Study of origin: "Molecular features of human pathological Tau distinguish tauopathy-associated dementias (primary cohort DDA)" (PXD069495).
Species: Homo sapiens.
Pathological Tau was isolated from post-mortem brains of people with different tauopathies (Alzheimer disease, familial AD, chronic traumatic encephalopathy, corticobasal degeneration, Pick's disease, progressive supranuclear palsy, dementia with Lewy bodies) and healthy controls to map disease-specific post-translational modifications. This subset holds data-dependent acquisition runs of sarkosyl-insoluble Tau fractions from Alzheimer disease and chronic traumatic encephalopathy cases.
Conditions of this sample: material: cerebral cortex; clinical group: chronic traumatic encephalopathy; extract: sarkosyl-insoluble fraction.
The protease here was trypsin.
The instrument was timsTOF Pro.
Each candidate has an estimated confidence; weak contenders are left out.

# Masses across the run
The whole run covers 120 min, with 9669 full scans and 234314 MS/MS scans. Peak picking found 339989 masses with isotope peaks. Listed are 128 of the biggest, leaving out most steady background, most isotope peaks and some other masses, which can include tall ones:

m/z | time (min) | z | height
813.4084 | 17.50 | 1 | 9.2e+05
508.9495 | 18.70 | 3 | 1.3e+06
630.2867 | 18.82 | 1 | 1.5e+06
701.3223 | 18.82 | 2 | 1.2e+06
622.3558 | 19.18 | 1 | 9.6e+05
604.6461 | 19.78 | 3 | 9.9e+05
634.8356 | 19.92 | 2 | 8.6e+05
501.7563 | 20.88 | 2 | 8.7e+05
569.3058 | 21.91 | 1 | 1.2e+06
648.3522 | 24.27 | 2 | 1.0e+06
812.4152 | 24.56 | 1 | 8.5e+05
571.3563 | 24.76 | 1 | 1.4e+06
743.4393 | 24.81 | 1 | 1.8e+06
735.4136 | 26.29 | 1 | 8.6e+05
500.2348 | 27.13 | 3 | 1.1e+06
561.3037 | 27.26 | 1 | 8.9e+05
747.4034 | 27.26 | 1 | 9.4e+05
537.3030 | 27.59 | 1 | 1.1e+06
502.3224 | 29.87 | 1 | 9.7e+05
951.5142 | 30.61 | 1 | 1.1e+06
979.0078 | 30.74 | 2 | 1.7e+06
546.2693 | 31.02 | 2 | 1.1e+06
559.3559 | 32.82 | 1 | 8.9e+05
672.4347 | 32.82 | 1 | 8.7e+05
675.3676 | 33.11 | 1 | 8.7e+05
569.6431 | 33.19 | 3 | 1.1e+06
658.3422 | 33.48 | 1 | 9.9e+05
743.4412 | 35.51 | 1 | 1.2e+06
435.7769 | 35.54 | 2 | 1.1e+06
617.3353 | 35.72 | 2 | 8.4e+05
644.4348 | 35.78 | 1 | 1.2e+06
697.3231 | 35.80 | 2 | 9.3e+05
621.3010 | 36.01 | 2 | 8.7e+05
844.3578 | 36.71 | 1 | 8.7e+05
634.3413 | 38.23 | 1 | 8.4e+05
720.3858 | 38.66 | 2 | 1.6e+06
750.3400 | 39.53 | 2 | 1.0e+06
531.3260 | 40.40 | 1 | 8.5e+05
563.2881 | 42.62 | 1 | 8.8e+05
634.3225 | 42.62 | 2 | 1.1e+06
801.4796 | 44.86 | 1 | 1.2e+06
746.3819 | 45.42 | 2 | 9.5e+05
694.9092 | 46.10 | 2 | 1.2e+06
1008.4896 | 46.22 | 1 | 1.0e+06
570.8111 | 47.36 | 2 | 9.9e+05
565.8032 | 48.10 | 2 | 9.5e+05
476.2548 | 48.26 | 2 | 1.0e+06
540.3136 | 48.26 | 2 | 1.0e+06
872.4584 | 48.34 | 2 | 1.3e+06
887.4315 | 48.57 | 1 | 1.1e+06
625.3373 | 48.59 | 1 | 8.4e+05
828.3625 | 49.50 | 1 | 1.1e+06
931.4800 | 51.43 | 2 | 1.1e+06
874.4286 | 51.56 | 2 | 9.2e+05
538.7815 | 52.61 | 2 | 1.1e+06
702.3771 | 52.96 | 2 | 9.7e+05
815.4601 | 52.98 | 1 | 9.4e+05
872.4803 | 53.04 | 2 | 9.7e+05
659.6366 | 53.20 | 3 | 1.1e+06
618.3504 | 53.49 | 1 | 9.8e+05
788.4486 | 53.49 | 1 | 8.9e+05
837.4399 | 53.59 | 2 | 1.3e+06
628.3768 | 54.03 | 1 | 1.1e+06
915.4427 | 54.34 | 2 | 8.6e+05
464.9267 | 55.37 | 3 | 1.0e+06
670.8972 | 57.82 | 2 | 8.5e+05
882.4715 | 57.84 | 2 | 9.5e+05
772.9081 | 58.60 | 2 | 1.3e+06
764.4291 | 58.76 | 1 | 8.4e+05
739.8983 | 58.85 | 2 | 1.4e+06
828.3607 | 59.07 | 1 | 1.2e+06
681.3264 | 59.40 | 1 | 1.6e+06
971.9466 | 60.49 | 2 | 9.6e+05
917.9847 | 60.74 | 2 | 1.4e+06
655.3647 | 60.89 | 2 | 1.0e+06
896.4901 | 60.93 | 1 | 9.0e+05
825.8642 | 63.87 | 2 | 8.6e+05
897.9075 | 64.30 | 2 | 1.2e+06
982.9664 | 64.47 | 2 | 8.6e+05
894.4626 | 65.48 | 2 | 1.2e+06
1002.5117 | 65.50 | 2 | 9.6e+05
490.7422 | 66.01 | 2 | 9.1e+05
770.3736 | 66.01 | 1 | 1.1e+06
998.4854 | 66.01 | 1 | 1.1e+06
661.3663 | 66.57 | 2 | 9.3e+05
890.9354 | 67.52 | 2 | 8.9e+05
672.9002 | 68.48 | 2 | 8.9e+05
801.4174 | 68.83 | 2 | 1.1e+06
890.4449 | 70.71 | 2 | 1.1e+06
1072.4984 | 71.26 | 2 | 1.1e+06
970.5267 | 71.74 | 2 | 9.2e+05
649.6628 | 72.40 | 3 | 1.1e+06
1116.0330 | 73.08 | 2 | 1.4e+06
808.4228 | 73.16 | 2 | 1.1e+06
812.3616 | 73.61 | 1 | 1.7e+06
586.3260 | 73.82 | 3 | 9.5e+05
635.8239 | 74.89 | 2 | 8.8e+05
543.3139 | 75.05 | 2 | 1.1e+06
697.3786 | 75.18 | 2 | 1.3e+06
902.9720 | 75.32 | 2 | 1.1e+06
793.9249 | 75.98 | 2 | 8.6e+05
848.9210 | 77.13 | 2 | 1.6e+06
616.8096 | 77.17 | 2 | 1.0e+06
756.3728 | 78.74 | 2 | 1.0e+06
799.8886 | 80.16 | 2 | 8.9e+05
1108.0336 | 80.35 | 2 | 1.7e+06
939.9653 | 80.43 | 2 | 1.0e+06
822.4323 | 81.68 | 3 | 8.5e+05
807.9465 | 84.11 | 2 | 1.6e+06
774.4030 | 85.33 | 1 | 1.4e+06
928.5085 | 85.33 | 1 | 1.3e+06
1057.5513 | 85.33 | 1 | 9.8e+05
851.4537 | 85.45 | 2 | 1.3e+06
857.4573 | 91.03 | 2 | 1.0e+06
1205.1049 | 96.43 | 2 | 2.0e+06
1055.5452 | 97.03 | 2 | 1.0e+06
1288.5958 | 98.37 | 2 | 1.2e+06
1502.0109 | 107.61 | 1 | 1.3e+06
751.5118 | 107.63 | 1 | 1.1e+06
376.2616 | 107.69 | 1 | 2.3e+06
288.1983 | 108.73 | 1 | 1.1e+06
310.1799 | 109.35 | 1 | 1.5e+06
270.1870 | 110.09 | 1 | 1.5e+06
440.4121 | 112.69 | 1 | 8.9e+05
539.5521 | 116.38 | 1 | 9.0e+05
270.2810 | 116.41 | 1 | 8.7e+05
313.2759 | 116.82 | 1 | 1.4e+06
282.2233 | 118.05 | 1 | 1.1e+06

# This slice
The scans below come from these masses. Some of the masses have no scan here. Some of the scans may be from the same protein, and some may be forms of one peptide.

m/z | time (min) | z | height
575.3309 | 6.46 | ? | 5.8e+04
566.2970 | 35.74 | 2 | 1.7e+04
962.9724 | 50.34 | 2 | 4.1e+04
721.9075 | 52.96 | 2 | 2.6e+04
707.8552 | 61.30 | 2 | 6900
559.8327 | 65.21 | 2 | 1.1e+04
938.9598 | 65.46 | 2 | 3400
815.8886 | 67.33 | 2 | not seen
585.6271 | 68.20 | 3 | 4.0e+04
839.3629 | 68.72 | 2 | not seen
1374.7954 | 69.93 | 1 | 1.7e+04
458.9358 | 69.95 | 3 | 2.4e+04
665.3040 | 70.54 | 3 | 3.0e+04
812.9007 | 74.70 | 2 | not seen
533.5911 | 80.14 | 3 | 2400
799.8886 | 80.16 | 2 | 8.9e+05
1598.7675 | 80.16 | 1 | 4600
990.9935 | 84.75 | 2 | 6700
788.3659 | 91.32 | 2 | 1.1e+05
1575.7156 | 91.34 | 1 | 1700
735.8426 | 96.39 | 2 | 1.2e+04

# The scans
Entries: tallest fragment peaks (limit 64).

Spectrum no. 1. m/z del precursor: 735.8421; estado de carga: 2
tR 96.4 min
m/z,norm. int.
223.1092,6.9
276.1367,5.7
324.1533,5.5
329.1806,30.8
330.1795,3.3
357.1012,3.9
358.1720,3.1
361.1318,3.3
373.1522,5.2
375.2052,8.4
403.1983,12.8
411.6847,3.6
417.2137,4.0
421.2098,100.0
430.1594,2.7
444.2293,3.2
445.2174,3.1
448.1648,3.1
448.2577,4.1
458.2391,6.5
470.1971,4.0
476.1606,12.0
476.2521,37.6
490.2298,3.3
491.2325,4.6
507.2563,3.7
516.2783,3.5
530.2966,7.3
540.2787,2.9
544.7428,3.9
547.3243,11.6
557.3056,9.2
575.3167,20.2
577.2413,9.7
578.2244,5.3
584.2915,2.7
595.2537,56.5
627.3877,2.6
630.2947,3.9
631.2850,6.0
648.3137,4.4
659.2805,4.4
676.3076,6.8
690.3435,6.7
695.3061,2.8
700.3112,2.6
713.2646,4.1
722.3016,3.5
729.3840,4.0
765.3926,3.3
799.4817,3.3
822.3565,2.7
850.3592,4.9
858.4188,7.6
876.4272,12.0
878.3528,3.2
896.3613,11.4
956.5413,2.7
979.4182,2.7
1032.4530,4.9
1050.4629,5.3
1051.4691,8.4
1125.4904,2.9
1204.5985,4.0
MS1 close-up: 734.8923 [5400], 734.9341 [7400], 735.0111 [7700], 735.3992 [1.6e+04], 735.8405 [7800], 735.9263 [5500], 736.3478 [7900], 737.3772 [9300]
Assigned peaks: 223.1092 y_2 +GF | 324.1533 y_3 +T | 421.2098 y_4 +P | 595.2537 y_5 +C[Propionamide] | 896.3613 y_7 +DW | 329.1806 b_3 +SIQ | 476.2521 b_4 +F | 575.3167 b_5 +V | 690.3435 b_6 +D | 876.4272 b_7 +W | 1050.4629 b_8 +C[Propionamide] | 403.1983 y_4-H2O | 577.2413 y_5-H2O | 878.3528 y_7-H2O | 458.2391 b_4-H2O | 557.3056 b_5-H2O | 858.4188 b_7-H2O | 1032.4530 b_8-H2O | 448.2577 a_4 | 547.3243 a_5 | 361.1318 int WC[Propionamide] | 373.1522 int C[Propionamide]PT | 375.2052 int QFV | 476.1606 int DWC[Propionamide] | 490.2298 int QFVD
Sequence: SIQFVDWC[Propionamide]PTGF
Estimated confidence: 99%

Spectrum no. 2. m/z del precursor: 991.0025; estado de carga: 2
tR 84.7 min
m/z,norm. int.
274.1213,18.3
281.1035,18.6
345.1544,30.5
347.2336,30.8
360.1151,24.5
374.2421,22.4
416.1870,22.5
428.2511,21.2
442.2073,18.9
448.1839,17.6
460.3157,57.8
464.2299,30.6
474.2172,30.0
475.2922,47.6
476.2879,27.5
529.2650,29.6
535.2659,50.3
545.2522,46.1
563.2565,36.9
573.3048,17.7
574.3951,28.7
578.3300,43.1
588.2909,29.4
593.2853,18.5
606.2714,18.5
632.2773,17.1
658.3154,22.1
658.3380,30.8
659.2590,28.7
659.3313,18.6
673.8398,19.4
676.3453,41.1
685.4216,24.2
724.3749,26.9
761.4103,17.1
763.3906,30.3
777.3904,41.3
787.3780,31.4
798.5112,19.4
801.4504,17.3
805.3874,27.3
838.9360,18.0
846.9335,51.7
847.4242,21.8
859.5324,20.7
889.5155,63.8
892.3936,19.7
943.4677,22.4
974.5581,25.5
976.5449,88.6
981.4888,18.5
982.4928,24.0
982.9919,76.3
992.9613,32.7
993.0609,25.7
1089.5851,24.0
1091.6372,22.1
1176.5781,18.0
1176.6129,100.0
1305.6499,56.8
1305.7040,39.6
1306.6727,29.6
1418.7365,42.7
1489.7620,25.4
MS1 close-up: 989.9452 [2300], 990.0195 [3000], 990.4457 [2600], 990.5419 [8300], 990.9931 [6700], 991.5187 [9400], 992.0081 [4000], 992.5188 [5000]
Assigned peaks: 374.2421 y_3 +NIK | 578.3300 y_5 +GF | 889.5155 y_8 +PTL | 976.5449 y_9 +S | 1305.7040 y_12 +DTI | 448.1839 b_4 | 982.4928 parent-NH3^2
Sequence: FNGEDIDTISPTLGFNIK
Estimated confidence: 90%

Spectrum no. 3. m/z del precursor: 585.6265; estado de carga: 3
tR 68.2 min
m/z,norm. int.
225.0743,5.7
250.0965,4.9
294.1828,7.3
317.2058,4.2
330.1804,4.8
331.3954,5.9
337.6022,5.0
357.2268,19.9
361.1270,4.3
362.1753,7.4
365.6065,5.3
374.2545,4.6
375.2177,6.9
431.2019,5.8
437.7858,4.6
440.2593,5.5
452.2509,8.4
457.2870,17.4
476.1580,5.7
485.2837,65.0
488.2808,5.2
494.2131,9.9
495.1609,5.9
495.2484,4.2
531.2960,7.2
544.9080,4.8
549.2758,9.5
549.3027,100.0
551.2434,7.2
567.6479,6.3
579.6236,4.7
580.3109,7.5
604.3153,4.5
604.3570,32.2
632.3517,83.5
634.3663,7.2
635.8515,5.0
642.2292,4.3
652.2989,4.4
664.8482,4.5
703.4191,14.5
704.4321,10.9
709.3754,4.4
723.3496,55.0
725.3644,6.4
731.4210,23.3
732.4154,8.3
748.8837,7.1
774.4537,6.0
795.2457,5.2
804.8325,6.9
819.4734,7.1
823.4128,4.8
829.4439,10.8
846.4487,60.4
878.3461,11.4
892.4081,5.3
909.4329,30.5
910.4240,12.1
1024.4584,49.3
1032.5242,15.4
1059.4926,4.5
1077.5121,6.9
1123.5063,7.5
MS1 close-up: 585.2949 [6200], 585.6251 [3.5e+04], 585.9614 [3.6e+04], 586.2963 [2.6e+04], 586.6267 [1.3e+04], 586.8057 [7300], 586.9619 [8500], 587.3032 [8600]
Assigned peaks: 294.1828 y_2 +FK | 452.2509 y_4 +TG | 549.3027 y_5 +P | 723.3496 y_6 +C[Propionamide] | 362.1753 y_6^2 | 909.4329 y_7 +W | 1024.4584 y_8 +D | 357.2268 b_3 +RSI | 485.2837 b_4 +Q | 632.3517 b_5 +F | 731.4210 b_6 +V | 846.4487 b_7 +D | 1032.5242 b_8 +W | 531.2960 y_5-H2O | 892.4081 y_7-NH3 | 457.2870 a_4 | 604.3570 a_5 | 579.6236 parent-H2O^3 | 476.1580 int DWC[Propionamide]
Sequence: RSIQFVDWC[Propionamide]PTGFK
Estimated confidence: 99%

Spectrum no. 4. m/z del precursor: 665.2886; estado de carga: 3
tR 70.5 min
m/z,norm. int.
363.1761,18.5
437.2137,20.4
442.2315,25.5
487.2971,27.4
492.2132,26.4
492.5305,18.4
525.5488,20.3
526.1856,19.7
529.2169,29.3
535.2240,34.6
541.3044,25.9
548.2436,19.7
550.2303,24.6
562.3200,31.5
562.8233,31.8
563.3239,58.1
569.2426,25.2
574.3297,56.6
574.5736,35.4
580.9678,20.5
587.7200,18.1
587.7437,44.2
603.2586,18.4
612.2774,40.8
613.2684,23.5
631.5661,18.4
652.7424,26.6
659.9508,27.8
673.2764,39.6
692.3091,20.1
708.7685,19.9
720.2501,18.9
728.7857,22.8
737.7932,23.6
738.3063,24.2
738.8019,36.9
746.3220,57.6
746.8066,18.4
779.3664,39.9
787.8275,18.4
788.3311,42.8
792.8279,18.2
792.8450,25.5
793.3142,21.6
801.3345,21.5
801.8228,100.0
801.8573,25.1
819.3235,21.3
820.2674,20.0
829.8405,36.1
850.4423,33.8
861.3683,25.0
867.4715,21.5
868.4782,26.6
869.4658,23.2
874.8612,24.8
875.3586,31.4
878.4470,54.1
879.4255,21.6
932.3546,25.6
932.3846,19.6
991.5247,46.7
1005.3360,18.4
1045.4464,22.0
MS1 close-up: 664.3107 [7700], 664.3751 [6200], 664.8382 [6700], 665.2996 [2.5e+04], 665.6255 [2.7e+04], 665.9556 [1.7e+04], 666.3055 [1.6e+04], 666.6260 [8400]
Assigned peaks: none
Sequence: no peptide assigned

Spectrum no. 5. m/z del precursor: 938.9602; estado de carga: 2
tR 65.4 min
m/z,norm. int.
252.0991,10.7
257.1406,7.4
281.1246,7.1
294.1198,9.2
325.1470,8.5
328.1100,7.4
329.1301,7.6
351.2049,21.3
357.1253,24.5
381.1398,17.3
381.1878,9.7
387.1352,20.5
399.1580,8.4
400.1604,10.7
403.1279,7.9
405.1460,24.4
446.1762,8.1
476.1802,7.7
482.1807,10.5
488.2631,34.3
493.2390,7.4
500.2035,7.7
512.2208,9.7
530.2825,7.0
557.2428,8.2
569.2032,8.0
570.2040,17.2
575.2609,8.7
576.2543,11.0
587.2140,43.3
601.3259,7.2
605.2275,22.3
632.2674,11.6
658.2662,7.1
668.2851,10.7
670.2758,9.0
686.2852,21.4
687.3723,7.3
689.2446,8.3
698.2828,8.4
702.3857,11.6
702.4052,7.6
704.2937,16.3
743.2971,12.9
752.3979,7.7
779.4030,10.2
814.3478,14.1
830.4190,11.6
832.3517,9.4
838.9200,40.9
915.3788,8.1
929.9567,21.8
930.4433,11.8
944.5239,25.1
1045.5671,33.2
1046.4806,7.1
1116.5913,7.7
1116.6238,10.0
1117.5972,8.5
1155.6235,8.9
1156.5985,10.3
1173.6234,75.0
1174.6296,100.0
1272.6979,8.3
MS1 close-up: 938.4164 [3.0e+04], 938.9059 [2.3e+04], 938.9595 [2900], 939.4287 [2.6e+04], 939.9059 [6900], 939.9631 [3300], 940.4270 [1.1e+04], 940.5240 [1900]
Assigned peaks: 351.2049 y_3 +FGK | 488.2631 y_4 +H | 702.3857 y_6 +TL | 944.5239 y_8 +LE | 1045.5671 y_9 +T | 1116.5913 y_10 +A | 1173.6234 y_11 +G | 1272.6979 y_12 +V | 687.3723 y_13^2 +T | 838.9200 y_15^2 +C[Propionamide]E | 605.2275 b_5 | 704.2937 b_6 +V | 832.3517 b_8 +GA | 1046.4806 b_10 +TL | 1155.6235 y_11-H2O | 1156.5985 y_11-NH3 | 830.4190 y_15-NH3^2 | 357.1253 b_3-H2O | 587.2140 b_5-H2O | 686.2852 b_6-H2O | 743.2971 b_7-H2O | 814.3478 b_8-H2O | 915.3788 b_9-H2O | 929.9567 parent-H2O^2 | 930.4433 parent-NH3^2 | 387.1352 int C[Propionamide]ET-H2O | 405.1460 int C[Propionamide]ET | 476.1802 int AC[Propionamide]ET | 1117.5972 y_10+i | 1174.6296 y_11+i
Sequence: EAC[Propionamide]ETVGATLETLHFGK
Estimated confidence: 99%

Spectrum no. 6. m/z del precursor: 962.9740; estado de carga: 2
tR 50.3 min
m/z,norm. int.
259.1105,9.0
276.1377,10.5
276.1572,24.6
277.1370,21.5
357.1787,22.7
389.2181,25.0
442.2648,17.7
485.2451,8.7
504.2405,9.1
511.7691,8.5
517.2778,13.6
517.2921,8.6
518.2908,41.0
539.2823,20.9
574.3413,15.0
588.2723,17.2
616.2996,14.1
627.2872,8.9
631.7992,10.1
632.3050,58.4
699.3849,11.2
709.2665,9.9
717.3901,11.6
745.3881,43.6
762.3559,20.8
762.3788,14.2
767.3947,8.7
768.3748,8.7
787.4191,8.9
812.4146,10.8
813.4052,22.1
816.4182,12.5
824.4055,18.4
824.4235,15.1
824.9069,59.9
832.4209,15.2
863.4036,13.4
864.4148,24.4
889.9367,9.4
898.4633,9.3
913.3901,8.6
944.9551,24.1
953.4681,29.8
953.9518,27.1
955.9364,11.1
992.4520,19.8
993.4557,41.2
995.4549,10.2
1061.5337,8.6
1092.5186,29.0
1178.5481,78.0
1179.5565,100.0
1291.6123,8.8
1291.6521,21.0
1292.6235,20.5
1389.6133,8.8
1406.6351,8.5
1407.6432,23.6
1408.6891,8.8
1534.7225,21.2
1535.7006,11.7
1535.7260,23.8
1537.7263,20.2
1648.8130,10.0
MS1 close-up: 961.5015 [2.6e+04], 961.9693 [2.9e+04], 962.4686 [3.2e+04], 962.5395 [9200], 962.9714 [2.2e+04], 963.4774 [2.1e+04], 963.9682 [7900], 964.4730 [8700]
Assigned peaks: none
Sequence: no peptide assigned
Seems to contain ions of: FQIQDISVETEDNKEK, 2+, precursor 961.97. Ions: 276.1572 y_2 | 389.2181 b_3 | 517.2778 b_4 | 518.2908 y_4 | 632.3050 b_5 | 745.3881 b_6 | 832.4209 b_7 | 992.4520 y_8 | 1178.5481 y_10 | 1534.7225 y_13

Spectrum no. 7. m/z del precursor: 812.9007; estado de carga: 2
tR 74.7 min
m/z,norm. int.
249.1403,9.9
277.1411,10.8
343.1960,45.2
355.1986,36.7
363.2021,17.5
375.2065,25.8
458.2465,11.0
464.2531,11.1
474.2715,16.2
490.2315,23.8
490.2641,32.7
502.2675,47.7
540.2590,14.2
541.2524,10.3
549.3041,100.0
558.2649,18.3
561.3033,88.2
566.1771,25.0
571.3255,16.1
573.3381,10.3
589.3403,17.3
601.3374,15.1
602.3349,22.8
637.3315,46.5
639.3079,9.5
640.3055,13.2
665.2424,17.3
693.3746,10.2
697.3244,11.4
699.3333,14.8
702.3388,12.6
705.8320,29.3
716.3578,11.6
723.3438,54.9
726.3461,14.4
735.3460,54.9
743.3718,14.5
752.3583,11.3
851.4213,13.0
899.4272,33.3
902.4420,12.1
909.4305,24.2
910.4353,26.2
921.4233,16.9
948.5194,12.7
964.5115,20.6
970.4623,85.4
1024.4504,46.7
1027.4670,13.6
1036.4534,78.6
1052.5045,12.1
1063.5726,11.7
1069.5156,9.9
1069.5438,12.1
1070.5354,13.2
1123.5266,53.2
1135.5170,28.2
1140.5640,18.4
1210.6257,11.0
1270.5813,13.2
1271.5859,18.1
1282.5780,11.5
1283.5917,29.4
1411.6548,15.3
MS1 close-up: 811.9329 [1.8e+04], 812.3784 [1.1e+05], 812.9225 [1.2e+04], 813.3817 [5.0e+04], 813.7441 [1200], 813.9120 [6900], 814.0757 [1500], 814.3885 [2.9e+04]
Relative to scan 3, the neutral mass is about 130.07 Da lighter. Shared peaks include scan 3's y_5, y_6, y_7 and y_8. Moved by the same mass: that scan's b_6 to 601.3374 (b_5 here), b_8 to 902.4420 (b_7 here).
Assigned peaks: 549.3041 y_5 | 723.3438 y_6 +C[Propionamide] | 909.4305 y_7 +W | 1024.4504 y_8 +D | 1123.5266 y_9 +V | 355.1986 b_3 +[Delta:H(2)C(2)]-SIQ | 502.2675 b_4 +F | 601.3374 b_5 +V | 716.3578 b_6 +D | 902.4420 b_7 +W | 699.3333 b_6-NH3 | 474.2715 a_4 | 573.3381 a_5 | 375.2065 int QFV | 490.2315 int QFVD | 910.4353 y_7+i
Sequence: [Delta:H(2)C(2)]-SIQFVDWC[Propionamide]PTGFK
Estimated confidence: 85%

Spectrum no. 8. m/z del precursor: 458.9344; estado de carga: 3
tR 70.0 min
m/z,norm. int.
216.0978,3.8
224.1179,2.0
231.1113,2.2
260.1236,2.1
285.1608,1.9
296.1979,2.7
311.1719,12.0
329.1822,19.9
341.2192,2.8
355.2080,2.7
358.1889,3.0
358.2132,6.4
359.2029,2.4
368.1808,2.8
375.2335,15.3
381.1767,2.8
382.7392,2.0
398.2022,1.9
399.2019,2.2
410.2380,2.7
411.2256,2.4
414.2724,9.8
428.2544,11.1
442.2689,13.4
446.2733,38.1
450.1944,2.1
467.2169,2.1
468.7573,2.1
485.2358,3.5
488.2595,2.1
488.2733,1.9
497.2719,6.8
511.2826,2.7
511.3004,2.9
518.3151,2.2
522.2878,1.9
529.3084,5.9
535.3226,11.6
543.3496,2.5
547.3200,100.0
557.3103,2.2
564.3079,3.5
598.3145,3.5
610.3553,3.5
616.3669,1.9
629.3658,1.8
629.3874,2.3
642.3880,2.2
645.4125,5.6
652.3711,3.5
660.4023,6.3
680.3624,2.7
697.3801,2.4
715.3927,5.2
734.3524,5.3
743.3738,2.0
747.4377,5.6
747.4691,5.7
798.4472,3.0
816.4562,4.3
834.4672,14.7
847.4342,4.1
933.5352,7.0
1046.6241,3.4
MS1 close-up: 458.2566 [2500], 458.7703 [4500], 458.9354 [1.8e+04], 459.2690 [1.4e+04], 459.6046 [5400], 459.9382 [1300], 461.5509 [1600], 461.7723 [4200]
Assigned peaks: 375.2335 y_3 +SLR | 446.2733 y_4 +A | 547.3200 y_5 +T | 660.4023 y_6 +I | 747.4377 y_7 +S | 834.4672 y_8 +S | 933.5352 y_9 +V | 1046.6241 y_10 +I | 329.1822 b_3 +ISQ | 442.2689 b_4 +I | 715.3927 b_7 +VSS | 358.2132 y_3-NH3 | 529.3084 y_5-H2O | 642.3880 y_6-H2O | 816.4562 y_8-H2O | 311.1719 b_3-H2O | 610.3553 b_6-H2O | 697.3801 b_7-H2O | 414.2724 a_4 | 216.0978 int SQ | 260.1236 int TAS | 341.2192 int QIV
Sequence: ISQIVSSITASLR
Estimated confidence: 99%

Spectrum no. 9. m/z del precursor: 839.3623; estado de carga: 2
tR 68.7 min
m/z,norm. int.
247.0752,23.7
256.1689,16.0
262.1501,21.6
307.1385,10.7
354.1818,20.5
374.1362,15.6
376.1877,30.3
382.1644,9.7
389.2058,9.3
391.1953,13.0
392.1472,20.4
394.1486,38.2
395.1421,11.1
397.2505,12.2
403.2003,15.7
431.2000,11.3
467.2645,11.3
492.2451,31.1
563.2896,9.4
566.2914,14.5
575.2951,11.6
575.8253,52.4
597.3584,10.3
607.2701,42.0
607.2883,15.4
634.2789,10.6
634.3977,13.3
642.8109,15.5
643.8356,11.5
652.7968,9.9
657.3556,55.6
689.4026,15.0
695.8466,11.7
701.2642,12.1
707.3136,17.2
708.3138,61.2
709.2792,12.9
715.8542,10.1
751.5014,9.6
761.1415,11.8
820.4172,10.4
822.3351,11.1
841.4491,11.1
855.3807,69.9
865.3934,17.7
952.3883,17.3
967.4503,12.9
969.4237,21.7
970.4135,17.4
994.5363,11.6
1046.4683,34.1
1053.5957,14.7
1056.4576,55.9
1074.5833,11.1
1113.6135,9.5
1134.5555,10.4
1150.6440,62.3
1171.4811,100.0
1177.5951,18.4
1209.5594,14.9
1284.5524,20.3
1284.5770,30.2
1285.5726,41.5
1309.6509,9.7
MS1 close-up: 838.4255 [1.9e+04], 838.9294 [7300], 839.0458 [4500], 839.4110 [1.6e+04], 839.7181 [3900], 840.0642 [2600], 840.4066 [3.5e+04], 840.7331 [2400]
Assigned peaks: 262.1501 y_2 +SR | 391.1953 y_3 +E | 492.2451 y_4 +T | 607.2701 y_5 +D | 708.3138 y_6 +T | 855.3807 y_7 +F | 969.4237 y_8 +N | 1056.4576 y_9 +S | 1171.4811 y_10 +D | 1284.5770 y_11 +L | 247.0752 b_2 +DM | 394.1486 b_3 +F | 709.2792 b_6 +LDS | 970.4135 b_8 +NF | 634.2789 y_11-NH3^2 | 707.3136 y_12-H2O^2 | 952.3883 b_8-H2O | 376.1877 int FLD | 1285.5726 y_11+i
Sequence: DMFLDSNFTDTESR
Estimated confidence: 99%

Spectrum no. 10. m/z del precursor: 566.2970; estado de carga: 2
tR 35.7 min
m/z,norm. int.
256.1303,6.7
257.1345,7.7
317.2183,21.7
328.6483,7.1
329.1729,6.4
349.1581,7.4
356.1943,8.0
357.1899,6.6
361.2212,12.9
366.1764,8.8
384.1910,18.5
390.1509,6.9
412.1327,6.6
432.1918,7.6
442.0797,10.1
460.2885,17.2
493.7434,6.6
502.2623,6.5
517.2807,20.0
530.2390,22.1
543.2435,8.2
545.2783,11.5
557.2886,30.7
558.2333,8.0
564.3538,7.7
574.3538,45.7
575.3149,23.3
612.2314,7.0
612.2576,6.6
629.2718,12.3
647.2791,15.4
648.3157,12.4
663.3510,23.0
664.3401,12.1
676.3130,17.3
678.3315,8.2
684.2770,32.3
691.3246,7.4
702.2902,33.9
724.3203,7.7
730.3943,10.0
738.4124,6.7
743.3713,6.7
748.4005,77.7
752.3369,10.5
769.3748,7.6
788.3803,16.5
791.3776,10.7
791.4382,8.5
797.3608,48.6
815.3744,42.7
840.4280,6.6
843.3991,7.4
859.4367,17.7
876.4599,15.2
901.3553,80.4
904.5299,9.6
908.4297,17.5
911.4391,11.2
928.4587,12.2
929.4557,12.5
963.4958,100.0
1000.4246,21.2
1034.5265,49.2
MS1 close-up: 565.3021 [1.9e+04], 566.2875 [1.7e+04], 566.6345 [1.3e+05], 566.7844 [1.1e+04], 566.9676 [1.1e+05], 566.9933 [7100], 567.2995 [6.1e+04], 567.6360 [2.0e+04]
Assigned peaks: 317.2183 y_3 +IGK | 574.3538 y_6 +GSL | 748.4005 y_7 +C[Propionamide] | 876.4599 y_8 +Q | 963.4958 y_9 +S | 1034.5265 y_10 +A | 256.1303 b_3 +PAS | 384.1910 b_4 +Q | 558.2333 b_5 +C[Propionamide] | 702.2902 b_7 +GS | 815.3744 b_8 +L | 928.4587 b_9 +I | 730.3943 y_7-H2O | 859.4367 y_8-NH3 | 366.1764 b_4-H2O | 684.2770 b_7-H2O | 797.3608 b_8-H2O | 911.4391 b_9-NH3 | 356.1943 a_4 | 530.2390 a_5 | 557.2886 parent-H2O^2 | 432.1918 int C[Propionamide]GSL | 929.4557 b_9+i
Sequence: PASQC[Propionamide]GSLIGK
Estimated confidence: 99%

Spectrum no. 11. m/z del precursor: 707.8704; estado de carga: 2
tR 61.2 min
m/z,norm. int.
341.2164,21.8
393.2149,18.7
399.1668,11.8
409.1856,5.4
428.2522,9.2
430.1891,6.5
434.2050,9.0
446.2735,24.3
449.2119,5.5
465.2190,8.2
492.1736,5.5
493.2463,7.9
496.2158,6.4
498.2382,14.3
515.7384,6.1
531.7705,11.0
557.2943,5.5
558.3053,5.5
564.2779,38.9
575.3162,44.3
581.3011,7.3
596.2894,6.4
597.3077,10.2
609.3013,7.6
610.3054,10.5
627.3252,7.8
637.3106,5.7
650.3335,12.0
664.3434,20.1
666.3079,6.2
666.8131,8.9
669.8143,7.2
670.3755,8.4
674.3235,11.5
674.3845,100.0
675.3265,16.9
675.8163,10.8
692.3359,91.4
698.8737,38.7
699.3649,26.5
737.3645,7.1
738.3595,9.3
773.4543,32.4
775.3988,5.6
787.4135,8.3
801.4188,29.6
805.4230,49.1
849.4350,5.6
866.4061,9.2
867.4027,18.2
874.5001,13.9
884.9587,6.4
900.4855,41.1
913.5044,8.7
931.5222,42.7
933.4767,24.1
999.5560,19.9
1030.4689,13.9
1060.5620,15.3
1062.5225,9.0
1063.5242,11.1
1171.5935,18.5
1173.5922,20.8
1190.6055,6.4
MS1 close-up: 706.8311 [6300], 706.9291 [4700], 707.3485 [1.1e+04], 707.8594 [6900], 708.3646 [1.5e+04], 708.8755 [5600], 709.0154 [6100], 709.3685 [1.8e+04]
Assigned peaks: 341.2164 y_3 +PPK | 428.2522 y_4 +S | 557.2943 y_5 +E | 670.3755 y_6 +L | 801.4188 y_7 +M | 900.4855 y_8 +V | 999.5560 y_9 +V | 1173.5922 y_10 +C[Propionamide] | 1171.5935 b_10 | 399.1668 b_3-NH3 | 498.2382 b_4-NH3 | 597.3077 b_5-NH3 | 698.8737 parent-H2O^2 | 699.3649 parent-NH3^2
Sequence: QIC[Propionamide]VVMLESPPK
Estimated confidence: 99%

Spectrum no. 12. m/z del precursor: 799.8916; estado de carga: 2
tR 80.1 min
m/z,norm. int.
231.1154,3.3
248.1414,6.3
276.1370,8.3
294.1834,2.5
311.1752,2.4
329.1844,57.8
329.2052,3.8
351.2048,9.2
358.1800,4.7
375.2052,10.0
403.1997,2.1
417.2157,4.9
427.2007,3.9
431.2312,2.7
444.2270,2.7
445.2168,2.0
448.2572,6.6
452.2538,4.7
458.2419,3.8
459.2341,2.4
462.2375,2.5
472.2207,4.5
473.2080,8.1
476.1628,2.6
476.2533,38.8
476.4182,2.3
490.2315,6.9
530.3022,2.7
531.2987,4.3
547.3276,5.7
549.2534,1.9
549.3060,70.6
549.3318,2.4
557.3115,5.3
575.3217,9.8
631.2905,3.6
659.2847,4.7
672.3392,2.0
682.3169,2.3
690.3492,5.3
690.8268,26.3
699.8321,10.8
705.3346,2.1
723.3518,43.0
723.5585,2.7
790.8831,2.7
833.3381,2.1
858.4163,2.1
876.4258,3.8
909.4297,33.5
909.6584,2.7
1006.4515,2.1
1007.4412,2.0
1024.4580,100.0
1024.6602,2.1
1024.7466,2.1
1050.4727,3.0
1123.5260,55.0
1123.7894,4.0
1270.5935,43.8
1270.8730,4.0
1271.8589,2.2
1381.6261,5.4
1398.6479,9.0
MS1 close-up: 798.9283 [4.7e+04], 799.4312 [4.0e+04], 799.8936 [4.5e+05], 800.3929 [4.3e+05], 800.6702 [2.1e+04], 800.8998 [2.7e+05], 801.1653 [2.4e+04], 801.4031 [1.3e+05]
Against scan 7, this peptide measures about 26.02 Da lighter. The peaks in common include that scan's y_5, y_6, y_7, y_8 and y_9. Shifted by that mass: scan 7's b_3 to 329.1844, b_4 to 476.2533, b_5 to 575.3217, b_6 to 690.3492, b_7 to 876.4258.
Assigned peaks: 294.1834 y_2 +FK | 351.2048 y_3 +G | 452.2538 y_4 +T | 549.3060 y_5 +P | 723.3518 y_6 +C[Propionamide] | 909.4297 y_7 +W | 1024.4580 y_8 +D | 1123.5260 y_9 +V | 1270.5935 y_10 +F | 1398.6479 y_11 +Q | 699.8321 y_11^2 | 329.1844 b_3 +SIQ | 476.2533 b_4 +F | 575.3217 b_5 +V | 690.3492 b_6 +D | 876.4258 b_7 +W | 1050.4727 b_8 +C[Propionamide] | 531.2987 y_5-H2O | 705.3346 y_6-H2O | 1006.4515 y_8-H2O | 1007.4412 y_8-NH3 | 1381.6261 y_11-NH3 | 690.8268 y_11-H2O^2 | 311.1752 b_3-H2O | 458.2419 b_4-H2O | 557.3115 b_5-H2O | 672.3392 b_6-H2O | 858.4163 b_7-H2O | 448.2572 a_4 | 547.3276 a_5 | 790.8831 parent-H2O^2 | 248.1414 int QF-CO | 276.1370 int QF | 375.2052 int QFV | 403.1997 int PTGF | 476.1628 int DWC[Propionamide] | 490.2315 int QFVD
Sequence: SIQFVDWC[Propionamide]PTGFK
Estimated confidence: 99%

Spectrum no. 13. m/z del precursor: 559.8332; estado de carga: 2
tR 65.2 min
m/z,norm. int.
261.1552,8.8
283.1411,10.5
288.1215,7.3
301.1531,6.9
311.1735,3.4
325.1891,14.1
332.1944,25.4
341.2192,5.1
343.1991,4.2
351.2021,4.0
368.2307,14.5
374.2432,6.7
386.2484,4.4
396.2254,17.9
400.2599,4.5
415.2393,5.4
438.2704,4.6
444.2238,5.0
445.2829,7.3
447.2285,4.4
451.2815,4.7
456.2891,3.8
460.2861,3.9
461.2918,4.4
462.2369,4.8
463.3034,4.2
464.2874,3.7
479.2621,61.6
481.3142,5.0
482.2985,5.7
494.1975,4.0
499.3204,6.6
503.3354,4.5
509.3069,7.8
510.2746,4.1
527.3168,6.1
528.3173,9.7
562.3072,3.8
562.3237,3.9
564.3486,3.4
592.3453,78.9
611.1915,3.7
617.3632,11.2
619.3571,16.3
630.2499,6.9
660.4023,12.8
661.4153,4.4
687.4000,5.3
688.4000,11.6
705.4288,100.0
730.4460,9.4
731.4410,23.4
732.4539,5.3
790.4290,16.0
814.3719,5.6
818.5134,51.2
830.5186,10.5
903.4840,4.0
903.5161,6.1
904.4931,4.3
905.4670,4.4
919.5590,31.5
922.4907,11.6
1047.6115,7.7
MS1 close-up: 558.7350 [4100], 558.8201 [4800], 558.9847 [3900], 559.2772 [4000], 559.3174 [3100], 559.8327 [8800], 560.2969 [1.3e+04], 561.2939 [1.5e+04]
Assigned peaks: 261.1552 y_2 +NK | 332.1944 y_3 +A | 479.2621 y_4 +F | 592.3453 y_5 +I | 705.4288 y_6 +L | 818.5134 y_7 +L | 919.5590 y_8 +T | 460.2861 y_8^2 | 1047.6115 y_10 +GA | 301.1531 b_4 | 527.3168 b_6 +LL | 462.2369 y_4-NH3 | 688.4000 y_6-NH3 | 451.2815 y_8-H2O^2 | 283.1411 b_4-H2O | 396.2254 b_5-H2O | 509.3069 b_6-H2O | 499.3204 a_6 | 343.1991 int GATL | 374.2432 int LIF | 445.2829 int LIFA
Sequence: AGATLLIFANK
Estimated confidence: 99%

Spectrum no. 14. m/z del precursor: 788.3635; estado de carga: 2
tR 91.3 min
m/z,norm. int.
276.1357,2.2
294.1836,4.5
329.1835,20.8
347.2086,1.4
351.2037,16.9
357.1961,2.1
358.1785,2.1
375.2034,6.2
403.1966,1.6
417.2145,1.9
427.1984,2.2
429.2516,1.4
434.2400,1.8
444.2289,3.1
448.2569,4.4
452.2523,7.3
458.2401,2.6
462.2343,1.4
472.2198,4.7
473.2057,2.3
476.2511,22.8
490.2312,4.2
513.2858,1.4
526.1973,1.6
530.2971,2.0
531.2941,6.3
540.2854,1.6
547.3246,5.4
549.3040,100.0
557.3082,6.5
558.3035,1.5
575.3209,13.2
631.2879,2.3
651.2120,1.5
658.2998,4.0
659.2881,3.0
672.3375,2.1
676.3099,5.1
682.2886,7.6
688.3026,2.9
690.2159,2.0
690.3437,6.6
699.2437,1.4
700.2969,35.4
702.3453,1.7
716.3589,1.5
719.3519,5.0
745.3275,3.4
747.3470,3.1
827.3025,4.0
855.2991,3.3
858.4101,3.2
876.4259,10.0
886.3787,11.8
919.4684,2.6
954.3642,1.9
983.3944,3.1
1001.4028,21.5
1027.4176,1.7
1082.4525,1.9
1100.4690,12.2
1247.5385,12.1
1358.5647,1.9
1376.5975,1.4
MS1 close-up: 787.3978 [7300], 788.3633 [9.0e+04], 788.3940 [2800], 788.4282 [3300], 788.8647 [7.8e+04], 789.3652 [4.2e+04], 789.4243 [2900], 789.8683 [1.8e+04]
Against scan 12, the neutral mass is about 23.06 Da lighter. The peaks in common include scan 12's b_4, b_5, b_6, b_7, y_2, y_3, y_4 and y_5. Shifted by that mass: that scan's b_8 to 1027.4176, y_6 to 700.2969, y_7 to 886.3787, y_8 to 1001.4028, y_9 to 1100.4690.
Assigned peaks: 294.1836 y_2 +FK | 351.2037 y_3 +G | 452.2523 y_4 +T | 549.3040 y_5 +P | 700.2969 y_6 +C[Trioxidation] | 886.3787 y_7 +W | 1001.4028 y_8 +D | 1100.4690 y_9 +V | 1247.5385 y_10 +F | 688.3026 y_11^2 +Q | 329.1835 b_3 +SIQ | 476.2511 b_4 +F | 575.3209 b_5 +V | 690.3437 b_6 +D | 876.4259 b_7 +W | 1027.4176 b_8 +C[Trioxidation] | 434.2400 y_4-H2O | 531.2941 y_5-H2O | 682.2886 y_6-H2O | 983.3944 y_8-H2O | 1082.4525 y_9-H2O | 1358.5647 y_11-NH3 | 458.2401 b_4-H2O | 557.3082 b_5-H2O | 672.3375 b_6-H2O | 858.4101 b_7-H2O | 448.2569 a_4 | 547.3246 a_5 | 276.1357 int QF | 375.2034 int QFV | 403.1966 int PTGF | 490.2312 int QFVD
Sequence: SIQFVDWC[Trioxidation]PTGFK
Estimated confidence: 90%

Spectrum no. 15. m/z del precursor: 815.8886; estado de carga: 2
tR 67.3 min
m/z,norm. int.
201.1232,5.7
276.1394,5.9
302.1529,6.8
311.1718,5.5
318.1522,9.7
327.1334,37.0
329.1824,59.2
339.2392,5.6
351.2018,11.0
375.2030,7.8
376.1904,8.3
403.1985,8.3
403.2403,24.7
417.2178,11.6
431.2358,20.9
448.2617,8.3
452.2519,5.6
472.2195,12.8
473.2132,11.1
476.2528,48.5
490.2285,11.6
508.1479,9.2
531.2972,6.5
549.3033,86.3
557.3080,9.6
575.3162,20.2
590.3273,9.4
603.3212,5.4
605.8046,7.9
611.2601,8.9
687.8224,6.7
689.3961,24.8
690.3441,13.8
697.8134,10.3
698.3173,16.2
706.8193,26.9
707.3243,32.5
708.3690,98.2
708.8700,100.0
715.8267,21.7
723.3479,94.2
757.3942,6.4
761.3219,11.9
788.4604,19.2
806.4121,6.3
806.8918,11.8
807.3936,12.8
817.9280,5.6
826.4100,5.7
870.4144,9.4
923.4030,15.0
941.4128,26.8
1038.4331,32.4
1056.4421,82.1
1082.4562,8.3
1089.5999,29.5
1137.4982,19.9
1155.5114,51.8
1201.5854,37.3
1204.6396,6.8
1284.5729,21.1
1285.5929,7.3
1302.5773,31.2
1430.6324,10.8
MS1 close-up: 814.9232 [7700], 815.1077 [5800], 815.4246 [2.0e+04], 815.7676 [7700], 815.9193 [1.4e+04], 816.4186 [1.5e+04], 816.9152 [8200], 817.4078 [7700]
Against scan 12, this peptide measures about 31.99 Da heavier. Shared peaks include scan 12's b_3, b_4, b_5, b_6, y_3, y_4, y_5 and y_6. Moved by the same mass: scan 12's b_8 to 1082.4562, y_7 to 941.4128, y_8 to 1056.4421, y_9 to 1155.5114, y_10 to 1302.5773.
Assigned peaks: 351.2018 y_3 +GFK | 452.2519 y_4 +T | 549.3033 y_5 +P | 723.3479 y_6 +C[Propionamide] | 941.4128 y_7 +W[Dioxidation] | 1056.4421 y_8 +D | 1155.5114 y_9 +V | 1302.5773 y_10 +F | 1430.6324 y_11 +Q | 715.8267 y_11^2 | 201.1232 b_2 +SI | 329.1824 b_3 +Q | 476.2528 b_4 +F | 575.3162 b_5 +V | 690.3441 b_6 +D | 1082.4562 b_8 +W[Dioxidation]C[Propionamide] | 531.2972 y_5-H2O | 923.4030 y_7-H2O | 1038.4331 y_8-H2O | 1137.4982 y_9-H2O | 1284.5729 y_10-H2O | 706.8193 y_11-H2O^2 | 311.1718 b_3-H2O | 557.3080 b_5-H2O | 375.2030 int QFV | 403.1985 int PTGF | 490.2285 int QFVD | 508.1479 int DW[Dioxidation]C[Propionamide] | 707.3243 y_11-H2O^2+i
Sequence: SIQFVDW[Dioxidation]C[Propionamide]PTGFK
Estimated confidence: 90%

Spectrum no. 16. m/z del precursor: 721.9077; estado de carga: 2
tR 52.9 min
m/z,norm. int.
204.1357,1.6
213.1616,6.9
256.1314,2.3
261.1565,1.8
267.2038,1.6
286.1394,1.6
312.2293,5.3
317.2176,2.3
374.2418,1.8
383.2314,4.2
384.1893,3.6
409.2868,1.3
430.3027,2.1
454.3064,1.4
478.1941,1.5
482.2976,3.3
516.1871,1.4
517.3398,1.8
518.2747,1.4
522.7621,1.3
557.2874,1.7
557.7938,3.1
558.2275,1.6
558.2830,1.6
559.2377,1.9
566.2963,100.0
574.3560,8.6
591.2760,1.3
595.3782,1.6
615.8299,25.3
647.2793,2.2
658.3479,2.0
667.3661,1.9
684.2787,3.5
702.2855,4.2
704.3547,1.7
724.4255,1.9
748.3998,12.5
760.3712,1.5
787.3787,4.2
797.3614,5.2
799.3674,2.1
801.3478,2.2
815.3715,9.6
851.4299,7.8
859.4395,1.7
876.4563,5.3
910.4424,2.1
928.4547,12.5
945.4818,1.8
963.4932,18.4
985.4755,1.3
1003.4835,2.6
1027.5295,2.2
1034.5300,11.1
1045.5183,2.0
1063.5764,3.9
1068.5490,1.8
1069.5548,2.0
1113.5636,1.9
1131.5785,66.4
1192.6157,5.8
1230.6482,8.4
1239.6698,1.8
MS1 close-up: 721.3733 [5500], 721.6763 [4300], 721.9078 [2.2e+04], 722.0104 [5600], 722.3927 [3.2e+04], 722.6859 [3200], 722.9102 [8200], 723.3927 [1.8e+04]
Against scan 10, this peptide measures about 311.22 Da heavier. Recurring here: that scan's y_3, y_6, y_7, y_8, y_9 and y_10. Moved by the same mass: scan 10's b_9 to 1239.6698 (b_12 here).
Assigned peaks: 204.1357 y_2 +GK | 317.2176 y_3 +I | 430.3027 y_4 +L | 517.3398 y_5 +S | 574.3560 y_6 +G | 748.3998 y_7 +C[Propionamide] | 876.4563 y_8 +Q | 963.4932 y_9 +S | 1034.5300 y_10 +A | 1131.5785 y_11 +P | 566.2963 y_11^2 | 1230.6482 y_12 +V | 615.8299 y_12^2 | 213.1616 b_2 +LV | 312.2293 b_3 +V | 409.2868 b_4 +P | 1239.6698 b_12 | 859.4395 y_8-NH3 | 945.4818 y_9-H2O | 1113.5636 y_11-H2O | 557.2874 y_11-H2O^2 | 851.4299 b_8-H2O | 256.1314 int PAS | 384.1893 int PASQ
Sequence: LVVPASQC[Propionamide]GSLIGK
Estimated confidence: 99%

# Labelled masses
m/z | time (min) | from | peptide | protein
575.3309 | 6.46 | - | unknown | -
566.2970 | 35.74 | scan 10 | PASQC[Propionamide]GSLIGK | PCBP2 (or a close relative)
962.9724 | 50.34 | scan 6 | unknown | -
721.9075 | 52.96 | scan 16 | LVVPASQC[Propionamide]GSLIGK | PCBP2 (or a close relative)
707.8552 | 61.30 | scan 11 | QIC[Propionamide]VVMLESPPK | a variant or close relative of PCBP2
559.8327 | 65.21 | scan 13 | AGATLLIFANK | ARL2
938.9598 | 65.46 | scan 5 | EAC[Propionamide]ETVGATLETLHFGK | MAP3K5
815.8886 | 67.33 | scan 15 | SIQFVDW[Dioxidation]C[Propionamide]PTGFK | TUBA1B (or a close relative)
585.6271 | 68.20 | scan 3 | RSIQFVDWC[Propionamide]PTGFK | TUBA1B (or a close relative)
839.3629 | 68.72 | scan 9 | DMFLDSNFTDTESR | MAP3K5
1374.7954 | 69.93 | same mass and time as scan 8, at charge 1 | ISQIVSSITASLR | TUBA1B (or a close relative)
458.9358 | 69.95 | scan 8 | ISQIVSSITASLR | TUBA1B (or a close relative)
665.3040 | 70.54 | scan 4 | unknown | -
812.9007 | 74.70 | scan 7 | [Delta:H(2)C(2)]-SIQFVDWC[Propionamide]PTGFK | TUBA1B (or a close relative)
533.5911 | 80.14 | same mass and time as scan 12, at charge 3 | SIQFVDWC[Propionamide]PTGFK | TUBA1B (or a close relative)
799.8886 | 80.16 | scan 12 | SIQFVDWC[Propionamide]PTGFK | TUBA1B (or a close relative)
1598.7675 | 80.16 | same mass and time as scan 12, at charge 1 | SIQFVDWC[Propionamide]PTGFK | TUBA1B (or a close relative)
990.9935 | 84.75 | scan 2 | FNGEDIDTISPTLGFNIK | ARL2
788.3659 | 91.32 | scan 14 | SIQFVDWC[Trioxidation]PTGFK | TUBA1B (or a close relative)
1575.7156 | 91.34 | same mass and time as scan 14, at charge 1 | SIQFVDWC[Trioxidation]PTGFK | TUBA1B (or a close relative)
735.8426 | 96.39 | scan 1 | SIQFVDWC[Propionamide]PTGF | TUBA1B (or a close relative)

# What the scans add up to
- Scans 1, 3, 7, 8, 12, 14 and 15: 4 peptides of Tubulin alpha-1B chain (TUBA1B, P68363). These scans cover residues 231-243 and 339-352 of its 451 residues. Each could also come from a close relative.
- Scans 2 and 13: 2 peptides of ADP-ribosylation factor-like protein 2 (ARL2, P36404). These scans cover residues 36-53 and 116-126 of its 184 residues.
- Scans 5 and 9: 2 peptides of Mitogen-activated protein kinase kinase kinase 5 (MAP3K5, Q99683). These scans cover residues 118-134 and 399-412 of its 1374 residues.
- Scans 10, 11 and 16: 3 peptides of Poly(rC)-binding protein 2 (PCBP2, Q15366) or of its close relatives.